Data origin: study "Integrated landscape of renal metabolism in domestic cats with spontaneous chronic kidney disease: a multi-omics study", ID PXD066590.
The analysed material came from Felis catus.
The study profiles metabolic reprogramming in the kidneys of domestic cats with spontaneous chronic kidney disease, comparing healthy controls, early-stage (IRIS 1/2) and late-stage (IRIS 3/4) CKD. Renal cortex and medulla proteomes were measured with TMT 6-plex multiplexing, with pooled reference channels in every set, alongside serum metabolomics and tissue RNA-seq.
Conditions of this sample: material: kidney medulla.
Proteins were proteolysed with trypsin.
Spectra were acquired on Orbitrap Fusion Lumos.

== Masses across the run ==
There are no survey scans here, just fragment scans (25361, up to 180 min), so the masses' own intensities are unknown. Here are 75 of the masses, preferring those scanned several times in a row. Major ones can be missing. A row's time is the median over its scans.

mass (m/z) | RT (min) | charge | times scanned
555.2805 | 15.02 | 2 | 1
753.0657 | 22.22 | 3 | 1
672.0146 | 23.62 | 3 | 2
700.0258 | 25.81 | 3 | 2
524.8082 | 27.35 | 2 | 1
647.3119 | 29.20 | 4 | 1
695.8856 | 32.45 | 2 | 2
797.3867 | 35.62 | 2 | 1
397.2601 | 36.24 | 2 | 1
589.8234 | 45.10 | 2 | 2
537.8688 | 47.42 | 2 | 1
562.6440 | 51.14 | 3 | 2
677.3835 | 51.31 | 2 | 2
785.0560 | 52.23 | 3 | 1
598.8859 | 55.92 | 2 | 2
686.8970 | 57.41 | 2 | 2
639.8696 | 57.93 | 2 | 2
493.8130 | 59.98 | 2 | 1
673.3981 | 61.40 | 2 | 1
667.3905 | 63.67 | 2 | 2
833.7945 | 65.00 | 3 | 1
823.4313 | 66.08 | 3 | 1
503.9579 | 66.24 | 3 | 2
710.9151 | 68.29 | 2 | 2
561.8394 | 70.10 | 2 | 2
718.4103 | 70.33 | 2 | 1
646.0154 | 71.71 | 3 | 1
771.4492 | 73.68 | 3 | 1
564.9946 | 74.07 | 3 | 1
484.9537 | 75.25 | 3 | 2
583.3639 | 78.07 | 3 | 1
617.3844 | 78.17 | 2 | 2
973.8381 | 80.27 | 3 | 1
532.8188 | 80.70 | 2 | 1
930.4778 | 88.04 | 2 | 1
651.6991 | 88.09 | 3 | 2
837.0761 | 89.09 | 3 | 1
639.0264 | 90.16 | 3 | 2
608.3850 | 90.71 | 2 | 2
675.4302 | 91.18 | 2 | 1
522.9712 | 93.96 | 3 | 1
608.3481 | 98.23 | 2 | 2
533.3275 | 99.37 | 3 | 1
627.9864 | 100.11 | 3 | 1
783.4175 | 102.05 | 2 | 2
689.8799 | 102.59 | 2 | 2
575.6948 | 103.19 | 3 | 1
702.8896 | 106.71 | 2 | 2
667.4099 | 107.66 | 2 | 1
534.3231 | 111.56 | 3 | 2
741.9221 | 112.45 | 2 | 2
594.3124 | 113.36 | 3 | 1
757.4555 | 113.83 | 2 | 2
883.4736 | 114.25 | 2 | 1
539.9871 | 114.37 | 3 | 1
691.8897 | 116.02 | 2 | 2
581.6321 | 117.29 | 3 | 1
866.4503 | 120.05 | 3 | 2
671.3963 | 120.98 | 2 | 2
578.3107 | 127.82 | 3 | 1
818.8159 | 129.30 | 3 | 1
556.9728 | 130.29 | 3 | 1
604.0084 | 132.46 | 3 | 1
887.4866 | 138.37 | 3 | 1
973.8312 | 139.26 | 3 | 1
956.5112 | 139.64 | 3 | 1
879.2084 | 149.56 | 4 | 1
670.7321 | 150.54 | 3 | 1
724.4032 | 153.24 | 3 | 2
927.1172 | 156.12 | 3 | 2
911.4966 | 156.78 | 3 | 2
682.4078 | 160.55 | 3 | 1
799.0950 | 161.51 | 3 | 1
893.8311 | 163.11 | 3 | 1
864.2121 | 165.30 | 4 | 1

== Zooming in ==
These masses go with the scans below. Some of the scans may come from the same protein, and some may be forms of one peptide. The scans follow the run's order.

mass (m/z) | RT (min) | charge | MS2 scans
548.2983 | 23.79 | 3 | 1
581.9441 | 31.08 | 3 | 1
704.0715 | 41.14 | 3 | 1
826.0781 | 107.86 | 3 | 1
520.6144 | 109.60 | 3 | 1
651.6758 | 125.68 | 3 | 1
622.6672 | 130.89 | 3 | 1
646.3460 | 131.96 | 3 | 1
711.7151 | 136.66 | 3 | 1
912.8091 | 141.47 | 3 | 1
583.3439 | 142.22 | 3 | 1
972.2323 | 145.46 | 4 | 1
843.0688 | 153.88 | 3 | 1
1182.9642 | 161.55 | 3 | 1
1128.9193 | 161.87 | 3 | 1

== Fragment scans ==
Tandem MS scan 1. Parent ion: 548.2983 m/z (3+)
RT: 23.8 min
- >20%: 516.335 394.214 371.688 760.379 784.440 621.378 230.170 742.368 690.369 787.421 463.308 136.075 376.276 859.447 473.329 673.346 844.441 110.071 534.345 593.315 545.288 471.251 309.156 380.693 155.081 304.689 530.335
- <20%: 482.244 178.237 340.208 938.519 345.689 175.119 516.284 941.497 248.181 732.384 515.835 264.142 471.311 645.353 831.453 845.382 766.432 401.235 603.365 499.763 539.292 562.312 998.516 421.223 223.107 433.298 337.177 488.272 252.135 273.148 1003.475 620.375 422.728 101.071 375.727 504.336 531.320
Identified fragments:
y(1) +K(+229.16): 376.28
y(2) +S: 463.31
y(3) +A: 534.35
y(4) +S: 621.38
y(5) +Y: 784.44
b(2) +(+229.16)-GN: 401.24
b(3) +S: 488.27
b(4) +G: 545.29
b(5) +Q: 673.35
b(6) +S: 760.38
b(7) +V: 859.45
y(3)-H2O: 516.34
y(4)-H2O: 603.37
y(5)-H2O: 766.43
b(6)-H2O: 742.37
a(5): 645.35
a(6): 732.38
a(7): 831.45
Q immonium: 101.07
Y immonium: 136.08
tag ion: 230.17
Proposed sequence: (+229.16)-GNSGQSVYSASK(+229.16), probability 99%
Source protein: 3-ketoacyl-[acyl-carrier-protein] reductase beta subunit (CBR4, A0ABI7WR61)

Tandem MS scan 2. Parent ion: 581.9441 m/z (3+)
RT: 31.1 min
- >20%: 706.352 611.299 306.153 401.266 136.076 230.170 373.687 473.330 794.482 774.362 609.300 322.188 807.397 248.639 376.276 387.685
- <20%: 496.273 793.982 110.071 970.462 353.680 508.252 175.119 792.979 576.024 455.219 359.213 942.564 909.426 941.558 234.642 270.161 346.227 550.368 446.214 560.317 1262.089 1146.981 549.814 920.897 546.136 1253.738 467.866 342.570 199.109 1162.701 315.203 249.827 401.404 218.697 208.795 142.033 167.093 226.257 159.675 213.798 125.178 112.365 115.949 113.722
Identified fragments:
y(1) +R: 175.12
y(2) +F: 322.19
y(4) +GE: 508.25
y(5) +T: 609.30
y(6) +P: 706.35
y(6)++: 353.68
y(7) +T: 807.40
y(8) +Y: 970.46
b(1) +(+229.16)-E: 359.21
b(2) +H: 496.27
b(2)++: 248.64
b(3) +D: 611.30
b(3)++: 306.15
b(4) +Y: 774.36
b(4)++: 387.69
internal TP: 199.11
H immonium: 110.07
Y immonium: 136.08
tag ion: 230.17
Proposed sequence: (+229.16)-EHDYYTPTGEFR, probability 99%
Source protein: Dolichyl-diphosphooligosaccharide--protein glycosyltransferase subunit STT3A (STT3A, A0ABI7XW83)

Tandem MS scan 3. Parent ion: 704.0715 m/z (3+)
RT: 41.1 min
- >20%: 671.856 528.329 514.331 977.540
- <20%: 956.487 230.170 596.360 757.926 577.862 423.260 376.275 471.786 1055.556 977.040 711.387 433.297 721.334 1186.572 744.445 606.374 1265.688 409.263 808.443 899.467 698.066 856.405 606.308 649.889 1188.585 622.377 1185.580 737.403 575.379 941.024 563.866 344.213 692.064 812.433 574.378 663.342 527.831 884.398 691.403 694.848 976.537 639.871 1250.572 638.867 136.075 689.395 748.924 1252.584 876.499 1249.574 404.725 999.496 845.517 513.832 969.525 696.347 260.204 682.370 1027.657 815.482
Identified fragments:
y(1) +K(+229.16): 376.28
y(2) +G: 433.30
y(3) +Y: 596.36
y(4) +D: 711.39
y(5) +T: 812.43
y(6) +S: 899.47
y(7) +G: 956.49
y(8) +V: 1055.56
y(10) +PI: 1265.69
y(12)++ +K(+229.16)E: 876.50
b(3) +(+229.16)-EK(+229.16)E: 845.52
b(3)++: 423.26
b(4)++ +P: 471.79
b(5)++ +I: 528.33
b(6)++ +V: 577.86
b(7)++ +G: 606.37
b(8)++ +S: 649.89
b(10)++ +TD: 757.93
b(9)-H2O++: 691.40
b(10)-H2O++: 748.92
prec-H2O+++: 698.07
Y immonium: 136.08
tag ion: 230.17
Proposed sequence: (+229.16)-EK(+229.16)EPIVGSTDYGK(+229.16), probability 99%
Source protein: Spectrin alpha, non-erythrocytic 1 (SPTAN1, A0ABI8AFX9)

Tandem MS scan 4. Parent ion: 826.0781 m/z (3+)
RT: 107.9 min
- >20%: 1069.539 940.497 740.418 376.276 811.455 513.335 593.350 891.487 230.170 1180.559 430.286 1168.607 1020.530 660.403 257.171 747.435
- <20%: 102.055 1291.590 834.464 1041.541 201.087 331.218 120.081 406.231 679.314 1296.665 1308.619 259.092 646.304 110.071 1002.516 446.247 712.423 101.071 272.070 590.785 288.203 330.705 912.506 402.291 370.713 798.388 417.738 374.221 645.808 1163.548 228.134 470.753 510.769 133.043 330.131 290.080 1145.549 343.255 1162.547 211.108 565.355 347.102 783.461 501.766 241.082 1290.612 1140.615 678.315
Identified fragments:
y(1) +K(+229.16): 376.28
y(2) +H: 513.34
y(2)++: 257.17
y(3) +F: 660.40
y(3)++: 330.71
y(4) +S: 747.44
y(4)++: 374.22
y(5) +S: 834.46
y(5)++: 417.74
y(6) +G: 891.49
y(6)++: 446.25
y(7) +E: 1020.53
y(7)++: 510.77
y(8) +C(+57.02): 1180.56
y(8)++: 590.79
y(9) +Q: 1308.62
b(1) +(+229.16)-T: 331.22
b(2) +V: 430.29
b(3) +Y: 593.35
b(4) +F: 740.42
b(5) +A: 811.46
b(6) +E: 940.50
b(7) +E: 1069.54
b(8) +V: 1168.61
b(9) +Q: 1296.67
y(7)-H2O: 1002.52
y(7)-H2O++: 501.77
y(8)-H2O: 1162.55
y(9)-H2O: 1290.61
y(9)-NH3: 1291.59
y(9)-H2O++: 645.81
y(9)-NH3++: 646.30
a(2): 402.29
a(3): 565.36
a(4): 712.42
a(5): 783.46
a(6): 912.51
a(7): 1041.54
a(8): 1140.62
internal AE: 201.09
internal VQ: 228.13
internal EE-H2O: 241.08
internal EE: 259.09
internal C(+57.02)E-H2O: 272.07
internal C(+57.02)E: 290.08
internal AEE: 330.13
internal C(+57.02)EG: 347.10
Q immonium: 101.07
E immonium: 102.06
H immonium: 110.07
F immonium: 120.08
C(cam) immonium: 133.04
tag ion: 230.17
y(8)-H2O isotope: 1163.55
Proposed sequence: (+229.16)-TVYFAEEVQC(+57.02)EGSSFHK(+229.16), probability 99%
Source protein: Cysteine and glycine-rich protein 1 (CSRP1, A0ABI7W8H2)

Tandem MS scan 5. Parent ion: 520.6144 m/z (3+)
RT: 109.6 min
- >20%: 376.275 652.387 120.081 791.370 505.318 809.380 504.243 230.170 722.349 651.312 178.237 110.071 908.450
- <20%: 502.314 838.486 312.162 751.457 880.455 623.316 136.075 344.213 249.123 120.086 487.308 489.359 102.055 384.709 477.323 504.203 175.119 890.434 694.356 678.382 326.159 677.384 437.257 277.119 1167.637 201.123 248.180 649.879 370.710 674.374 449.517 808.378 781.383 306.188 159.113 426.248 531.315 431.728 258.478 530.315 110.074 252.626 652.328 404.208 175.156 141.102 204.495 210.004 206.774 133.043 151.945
Identified fragments:
y(1) +K(+229.16): 376.28
y(2) +E: 505.32
y(3) +F: 652.39
y(4) +V: 751.46
y(5) +S: 838.49
b(1) +(+229.16)-N: 344.21
b(2) +C(+57.02): 504.24
b(3) +F: 651.31
b(4) +A: 722.35
b(5) +S: 809.38
b(6) +V: 908.45
y(2)-H2O: 487.31
b(5)-H2O: 791.37
b(6)-H2O: 890.43
a(3): 623.32
a(4): 694.36
a(5): 781.38
a(6): 880.46
internal FE-CO: 249.12
internal FE: 277.12
E immonium: 102.06
F immonium: 120.08
C(cam) immonium: 133.04
tag ion: 230.17
Proposed sequence: (+229.16)-NC(+57.02)FASVFEK(+229.16), probability 99%
Source protein: Arp2/3 complex 34 kDa subunit (ARPC2, A0ABI7YXA9)

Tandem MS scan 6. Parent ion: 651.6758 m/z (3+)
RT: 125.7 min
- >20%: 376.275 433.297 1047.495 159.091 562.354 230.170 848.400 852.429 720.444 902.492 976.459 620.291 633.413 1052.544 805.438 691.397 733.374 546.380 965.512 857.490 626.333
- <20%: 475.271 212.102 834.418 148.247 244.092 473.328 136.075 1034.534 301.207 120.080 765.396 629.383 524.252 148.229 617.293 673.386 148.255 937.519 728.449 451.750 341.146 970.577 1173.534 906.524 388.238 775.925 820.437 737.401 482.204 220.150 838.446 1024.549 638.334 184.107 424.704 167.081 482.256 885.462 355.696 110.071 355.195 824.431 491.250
Identified fragments:
y(1) +K(+229.16): 376.28
y(2) +G: 433.30
y(3) +L: 546.38
y(4) +S: 633.41
y(5) +S: 720.44
y(6) +W: 906.52
b(2) +(+229.16)-C(+57.02)T: 491.25
b(3) +E: 620.29
b(4) +L: 733.37
b(5) +D: 848.40
b(6) +Q: 976.46
b(7) +A: 1047.50
internal DQ: 244.09
W immonium: 159.09
tag ion: 230.17
Proposed sequence: (+229.16)-C(+57.02)TELDQAWSSLGK(+229.16), probability 99%
Source protein: Spectrin alpha, non-erythrocytic 1 (SPTAN1, A0ABI8AFX9)

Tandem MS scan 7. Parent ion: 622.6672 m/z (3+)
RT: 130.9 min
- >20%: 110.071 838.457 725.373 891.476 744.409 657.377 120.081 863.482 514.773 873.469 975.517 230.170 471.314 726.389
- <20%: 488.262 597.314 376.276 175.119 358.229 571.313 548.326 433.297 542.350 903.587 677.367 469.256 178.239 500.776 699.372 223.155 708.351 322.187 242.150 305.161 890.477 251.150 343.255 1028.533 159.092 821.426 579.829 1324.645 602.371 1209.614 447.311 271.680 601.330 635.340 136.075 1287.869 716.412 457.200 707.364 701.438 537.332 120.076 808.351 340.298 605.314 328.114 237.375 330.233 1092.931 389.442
Identified fragments:
y(1) +R: 175.12
y(2) +F: 322.19
y(3) +F: 469.26
y(4) +Q: 597.31
y(5) +Q: 725.37
y(6) +L: 838.46
y(7) +H: 975.52
y(7)++: 488.26
y(9) +SF: 1209.61
y(9)++: 605.31
y(10) +D: 1324.65
b(1) +(+229.16)-Q: 358.23
b(2) +L: 471.31
b(3) +A: 542.35
b(4) +D: 657.38
b(5) +S: 744.41
b(6) +F: 891.48
b(7) +H: 1028.53
b(7)++: 514.77
b(8)++ +L: 571.31
b(9)++ +Q: 635.34
b(10)++ +Q: 699.37
y(2)-NH3: 305.16
y(5)-NH3: 708.35
y(6)-NH3: 821.43
b(6)-H2O: 873.47
a(1): 330.23
a(5): 716.41
a(6): 863.48
internal HL-CO: 223.16
internal LQ: 242.15
internal HL: 251.15
H immonium: 110.07
F immonium: 120.08
tag ion: 230.17
Proposed sequence: (+229.16)-QLADSFHLQQFFR, probability 99%
Source protein: Spectrin alpha, non-erythrocytic 1 (SPTAN1, A0ABI8AFX9)

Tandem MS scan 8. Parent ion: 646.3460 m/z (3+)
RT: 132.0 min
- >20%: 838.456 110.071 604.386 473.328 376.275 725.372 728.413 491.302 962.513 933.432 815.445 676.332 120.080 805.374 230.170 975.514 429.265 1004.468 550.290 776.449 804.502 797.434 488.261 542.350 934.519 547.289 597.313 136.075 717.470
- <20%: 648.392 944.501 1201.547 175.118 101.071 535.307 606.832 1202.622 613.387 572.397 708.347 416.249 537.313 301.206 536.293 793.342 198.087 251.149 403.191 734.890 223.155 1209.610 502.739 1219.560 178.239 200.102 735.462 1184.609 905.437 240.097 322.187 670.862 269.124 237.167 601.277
Relative to scan 7, this peptide measures about 71.04 Da heavier. The peaks in common include scan 7's y(1), y(2), y(4), y(5), y(6), y(7), y(7)++ and y(9). Shifted by that mass: that scan's b(1) to 429.27 (b(2) here), b(2) to 542.35 (b(3) here), b(3) to 613.39 (b(4) here), b(4) to 728.41 (b(5) here), b(5) to 815.45 (b(6) here).
Identified fragments:
y(1) +R: 175.12
y(2) +F: 322.19
y(4) +QF: 597.31
y(5) +Q: 725.37
y(6) +L: 838.46
y(7) +H: 975.51
y(7)++: 488.26
y(9) +SF: 1209.61
b(1) +(+229.16)-A: 301.21
b(2) +Q: 429.27
b(3) +L: 542.35
b(4) +A: 613.39
b(5) +D: 728.41
b(6) +S: 815.45
b(7) +F: 962.51
b(8)++ +H: 550.29
b(9)++ +L: 606.83
b(10)++ +Q: 670.86
b(11)++ +Q: 734.89
y(5)-NH3: 708.35
b(6)-H2O: 797.43
b(7)-H2O: 944.50
a(7): 934.52
internal HL-CO: 223.16
internal HL: 251.15
Q immonium: 101.07
H immonium: 110.07
F immonium: 120.08
tag ion: 230.17
Proposed sequence: (+229.16)-AQLADSFHLQQFFR, probability 99%
Source protein: Spectrin alpha, non-erythrocytic 1 (SPTAN1, A0ABI8AFX9)

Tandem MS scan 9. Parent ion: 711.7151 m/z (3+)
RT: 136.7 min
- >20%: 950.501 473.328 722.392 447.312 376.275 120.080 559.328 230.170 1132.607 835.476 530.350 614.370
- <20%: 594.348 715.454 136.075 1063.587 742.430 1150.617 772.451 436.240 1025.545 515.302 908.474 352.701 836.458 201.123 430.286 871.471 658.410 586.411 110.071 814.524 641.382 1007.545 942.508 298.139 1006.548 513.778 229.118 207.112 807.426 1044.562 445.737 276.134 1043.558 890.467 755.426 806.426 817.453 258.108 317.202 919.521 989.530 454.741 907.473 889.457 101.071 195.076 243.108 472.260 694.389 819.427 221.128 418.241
Identified fragments:
y(1) +K(+229.16): 376.28
y(2) +A: 447.31
y(3) +M(+15.99): 594.35
b(1) +(+229.16)-S: 317.20
b(2) +L: 430.29
b(3) +E: 559.33
b(4) +Y: 722.39
b(5) +L: 835.48
b(6) +D: 950.50
b(7) +L: 1063.59
b(8) +S: 1150.62
y(3)-CH4SO: 530.35
y(4)-CH4SO: 658.41
y(5)-CH4SO: 772.45
y(5)-NH3: 819.43
y(6)-CH4SO: 919.52
y(7)-CH4SO: 1006.55
b(8)-H2O: 1132.61
internal LS: 201.12
internal LD: 229.12
internal NQ: 243.11
Q immonium: 101.07
F immonium: 120.08
Y immonium: 136.08
tag ion: 230.17
y(7)-CH4SO isotope: 1007.55
Proposed sequence: (+229.16)-SLEYLDLSFNQM(+15.99)AK(+229.16), probability 99%
Source protein: Lumican (LUM, A0ABI7X631)
Probably co-isolated: (+229.16)-ADVVQEATFQVELPK(+229.16) (3+, m/z 711.41): y(2) 473.33, b(3) 515.30, y(3) 586.41, b(4) 614.37, y(4) 715.45, b(5) 742.43, y(5) 814.52, b(6) 871.47, b(7) 942.51, b(8) 1043.56

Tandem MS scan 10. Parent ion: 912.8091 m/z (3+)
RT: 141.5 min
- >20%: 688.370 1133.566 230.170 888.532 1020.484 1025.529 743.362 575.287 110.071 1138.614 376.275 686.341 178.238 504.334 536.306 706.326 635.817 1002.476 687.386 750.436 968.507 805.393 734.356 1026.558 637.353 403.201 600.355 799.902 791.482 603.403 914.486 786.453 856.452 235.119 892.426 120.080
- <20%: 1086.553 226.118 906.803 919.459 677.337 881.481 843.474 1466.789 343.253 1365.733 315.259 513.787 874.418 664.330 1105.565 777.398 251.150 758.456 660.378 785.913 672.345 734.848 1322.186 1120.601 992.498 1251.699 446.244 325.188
Identified fragments:
y(1) +K(+229.16): 376.28
y(2) +C(+57.02): 536.31
y(3) +T: 637.35
y(4) +L: 750.44
y(5) +M: 881.48
y(6) +S: 968.51
y(7) +G: 1025.53
y(8) +L: 1138.61
y(9) +L: 1251.70
y(10) +N: 1365.73
y(11) +T: 1466.79
b(3) +(+229.16)-TED: 575.29
b(4) +M: 706.33
b(5) +V: 805.39
b(6) +S: 892.43
b(7) +Q: 1020.48
b(8) +L: 1133.57
b(9)++ +H: 635.82
b(10)++ +T: 686.34
b(11)++ +N: 743.36
b(12)++ +L: 799.90
b(13)++ +L: 856.45
y(8)-H2O: 1120.60
y(14)-NH3++: 914.49
b(6)-H2O: 874.42
b(7)-H2O: 1002.48
b(10)-H2O++: 677.34
b(11)-H2O++: 734.36
b(11)-NH3++: 734.85
b(15)-H2O++: 919.46
a(5): 777.40
prec-H2O+++: 906.80
internal LH: 251.15
H immonium: 110.07
tag ion: 230.17
Proposed sequence: (+229.16)-TEDMVSQLHTNLLGSMLTC(+57.02)K(+229.16), probability 99%
Source protein: 3-ketoacyl-[acyl-carrier-protein] reductase beta subunit (CBR4, A0ABI7WR61)

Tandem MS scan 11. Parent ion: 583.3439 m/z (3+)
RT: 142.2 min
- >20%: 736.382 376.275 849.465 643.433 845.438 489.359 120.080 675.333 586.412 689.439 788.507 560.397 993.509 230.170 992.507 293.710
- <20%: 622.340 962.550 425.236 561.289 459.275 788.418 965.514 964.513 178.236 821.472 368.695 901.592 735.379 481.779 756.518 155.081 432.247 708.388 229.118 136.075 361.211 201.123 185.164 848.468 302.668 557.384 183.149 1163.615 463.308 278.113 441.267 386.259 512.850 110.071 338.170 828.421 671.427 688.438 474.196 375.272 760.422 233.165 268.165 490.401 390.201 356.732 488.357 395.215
Identified fragments:
y(1) +K(+229.16): 376.28
y(2) +L: 489.36
y(3) +P: 586.41
y(3)++: 293.71
y(4) +G: 643.43
y(5) +L: 756.52
b(1) +(+229.16)-M: 361.21
b(2) +A: 432.25
b(3) +E: 561.29
b(4) +N: 675.33
b(5) +L: 788.42
b(6) +G: 845.44
b(7) +F: 992.51
a(5): 760.42
a(7): 964.51
internal GP: 155.08
internal LGP: 268.17
F immonium: 120.08
tag ion: 230.17
a(7) isotope: 965.51
Proposed sequence: (+229.16)-MAENLGFLGPLK(+229.16), probability 99%
Source protein: Succinate--CoA ligase [GDP-forming] subunit beta, mitochondrial (SUCLG2, A0ABI7W7C0)

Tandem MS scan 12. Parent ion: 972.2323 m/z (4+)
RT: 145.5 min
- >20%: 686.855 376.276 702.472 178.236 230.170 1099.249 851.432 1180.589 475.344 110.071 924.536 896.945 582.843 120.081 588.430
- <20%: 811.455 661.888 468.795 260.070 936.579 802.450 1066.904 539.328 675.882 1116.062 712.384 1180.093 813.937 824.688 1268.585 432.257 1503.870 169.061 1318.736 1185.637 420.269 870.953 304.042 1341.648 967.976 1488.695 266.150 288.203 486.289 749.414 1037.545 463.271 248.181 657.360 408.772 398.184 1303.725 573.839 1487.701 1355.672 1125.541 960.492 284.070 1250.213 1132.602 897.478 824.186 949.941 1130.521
Identified fragments:
y(2) +IR: 288.20
y(11)++: 686.86
y(14)++ +LTD: 851.43
y(19)++: 1130.52
y(21)++ +FE: 1268.59
b(4)++: 408.77
b(6)++ +FN: 539.33
b(7)++ +S: 582.84
b(8)++ +W: 675.88
b(9)++ +F: 749.41
b(10)++ +E: 813.94
b(11)++ +N: 870.95
b(20)++: 1355.67
b(7)-H2O++: 573.84
b(12)-H2O++: 897.48
prec-NH3++++: 967.98
F immonium: 120.08
tag ion: 230.17
Proposed sequence: (+229.16)-K(+229.16)ASAFNSWFENAEEDLTDPVRC(+57.02)NSLEEIR, probability 90%
Source protein: Spectrin alpha, non-erythrocytic 1 (SPTAN1, A0ABI8AFX9)

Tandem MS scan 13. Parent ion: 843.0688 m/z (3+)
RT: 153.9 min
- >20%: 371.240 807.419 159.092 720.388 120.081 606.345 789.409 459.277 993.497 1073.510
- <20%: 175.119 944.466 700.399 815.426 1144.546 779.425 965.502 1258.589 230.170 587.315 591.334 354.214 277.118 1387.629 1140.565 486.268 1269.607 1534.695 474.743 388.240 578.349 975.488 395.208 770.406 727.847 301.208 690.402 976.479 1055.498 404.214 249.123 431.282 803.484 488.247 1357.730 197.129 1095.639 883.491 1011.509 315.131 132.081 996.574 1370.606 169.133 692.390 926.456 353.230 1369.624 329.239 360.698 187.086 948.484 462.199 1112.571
Identified fragments:
y(1) +R: 175.12
y(3) +PV: 371.24
y(4) +D: 486.27
y(5) +T: 587.32
y(6) +L: 700.40
y(7) +D: 815.43
y(8) +E: 944.47
y(9) +E: 1073.51
y(10) +A: 1144.55
y(11) +N: 1258.59
y(12) +E: 1387.63
y(13) +F: 1534.70
b(1) +(+229.16)-A: 301.21
b(2) +S: 388.24
b(3) +A: 459.28
b(4) +F: 606.35
b(5) +N: 720.39
b(6) +S: 807.42
b(7) +W: 993.50
b(8) +F: 1140.57
b(9) +E: 1269.61
y(3)-H2O: 353.23
y(3)-NH3: 354.21
y(8)-H2O: 926.46
y(9)-H2O: 1055.50
y(12)-H2O: 1369.62
y(12)-NH3: 1370.61
b(6)-H2O: 789.41
b(7)-H2O: 975.49
b(7)-NH3: 976.48
a(3): 431.28
a(4): 578.35
a(5): 692.39
a(6): 779.43
a(7): 965.50
a(8): 1112.57
internal PV-CO: 169.13
internal PV: 197.13
internal FE-CO: 249.12
internal FE: 277.12
internal ENA: 315.13
internal FENA: 462.20
F immonium: 120.08
W immonium: 159.09
tag ion: 230.17
Proposed sequence: (+229.16)-ASAFNSWFENAEEDLTDPVR, probability 99%
Source protein: Spectrin alpha, non-erythrocytic 1 (SPTAN1, A0ABI8AFX9)

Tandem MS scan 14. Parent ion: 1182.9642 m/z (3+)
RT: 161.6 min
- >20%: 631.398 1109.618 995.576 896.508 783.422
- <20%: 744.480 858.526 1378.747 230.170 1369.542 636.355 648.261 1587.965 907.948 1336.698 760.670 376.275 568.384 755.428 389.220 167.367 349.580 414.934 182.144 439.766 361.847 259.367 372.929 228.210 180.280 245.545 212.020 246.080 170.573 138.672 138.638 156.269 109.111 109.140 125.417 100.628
Identified fragments:
y(1) +K(+229.16): 376.28
y(4) +PAS: 631.40
y(5) +L: 744.48
y(6) +N: 858.53
y(10): 1378.75
b(4): 636.36
b(5) +F: 783.42
b(6) +L: 896.51
b(7) +V: 995.58
b(8) +N: 1109.62
a(5): 755.43
internal PESGYN: 648.26
tag ion: 230.17
Proposed sequence: (+229.16)-VYGSFLVNPESGYNVSLLYDLENLPASK(+229.16), probability 90%
Source protein: Arp2/3 complex 34 kDa subunit (ARPC2, A0ABI7YXA9)

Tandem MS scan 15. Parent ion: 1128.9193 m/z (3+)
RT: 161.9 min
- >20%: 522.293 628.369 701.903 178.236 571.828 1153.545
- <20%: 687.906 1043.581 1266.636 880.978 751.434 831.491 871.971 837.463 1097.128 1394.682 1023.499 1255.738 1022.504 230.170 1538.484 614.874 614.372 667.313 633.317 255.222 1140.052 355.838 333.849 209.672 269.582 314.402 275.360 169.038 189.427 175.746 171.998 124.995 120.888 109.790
Identified fragments:
y(7): 1022.50
y(8) +M: 1153.55
y(9) +L: 1266.64
y(10) +Q: 1394.68
b(3) +(+229.16)-DK(+229.16)E: 831.49
b(5) +PD: 1043.58
b(5)++: 522.29
b(6)++ +V: 571.83
b(7) +L: 1255.74
b(7)++: 628.37
b(8)++ +F: 701.90
b(9)++ +V: 751.43
b(11)++ +GD: 837.46
b(12)++ +S: 880.98
b(12)-H2O++: 871.97
tag ion: 230.17
y(7) isotope: 1023.50
Proposed sequence: (+229.16)-DK(+229.16)EPDVLFVGDSMVQLMQQYEIWR, probability 99%
Source protein: Platelet-activating factor acetylhydrolase IB subunit alpha2 (PAFAH1B2, A0ABI8AD62)

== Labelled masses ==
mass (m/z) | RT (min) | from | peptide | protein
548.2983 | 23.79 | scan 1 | (+229.16)-GNSGQSVYSASK(+229.16) | CBR4
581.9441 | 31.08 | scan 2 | (+229.16)-EHDYYTPTGEFR | STT3A
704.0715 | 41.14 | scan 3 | (+229.16)-EK(+229.16)EPIVGSTDYGK(+229.16) | SPTAN1
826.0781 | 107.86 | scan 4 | (+229.16)-TVYFAEEVQC(+57.02)EGSSFHK(+229.16) | CSRP1
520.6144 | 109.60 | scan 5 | (+229.16)-NC(+57.02)FASVFEK(+229.16) | ARPC2
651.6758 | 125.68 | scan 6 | (+229.16)-C(+57.02)TELDQAWSSLGK(+229.16) | SPTAN1
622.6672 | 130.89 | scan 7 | (+229.16)-QLADSFHLQQFFR | SPTAN1
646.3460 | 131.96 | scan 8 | (+229.16)-AQLADSFHLQQFFR | SPTAN1
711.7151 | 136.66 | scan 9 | (+229.16)-SLEYLDLSFNQM(+15.99)AK(+229.16) | LUM
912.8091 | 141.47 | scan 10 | (+229.16)-TEDMVSQLHTNLLGSMLTC(+57.02)K(+229.16) | CBR4
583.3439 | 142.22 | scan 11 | (+229.16)-MAENLGFLGPLK(+229.16) | SUCLG2
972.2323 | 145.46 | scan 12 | (+229.16)-K(+229.16)ASAFNSWFENAEEDLTDPVRC(+57.02)NSLEEIR | SPTAN1
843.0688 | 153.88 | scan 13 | (+229.16)-ASAFNSWFENAEEDLTDPVR | SPTAN1
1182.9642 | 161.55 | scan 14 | (+229.16)-VYGSFLVNPESGYNVSLLYDLENLPASK(+229.16) | ARPC2
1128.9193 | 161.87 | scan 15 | (+229.16)-DK(+229.16)EPDVLFVGDSMVQLMQQYEIWR | PAFAH1B2

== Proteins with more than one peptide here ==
- Scans 1 and 10: 2 peptides of 3-ketoacyl-[acyl-carrier-protein] reductase beta subunit (CBR4, A0ABI7WR61). These scans cover residues 97-116 and 141-152 of its 237 residues.
- Scans 3, 6, 7, 8, 12 and 13: 6 peptides of Spectrin alpha, non-erythrocytic 1 (SPTAN1, A0ABI8AFX9). These scans cover residues 567-580, 908-920, 1314-1326 and 2099-2127 of its 2472 residues.
- Scans 5 and 14: 2 peptides of Arp2/3 complex 34 kDa subunit (ARPC2, A0ABI7YXA9). These scans cover residues 79-106 and 119-127 of its 293 residues.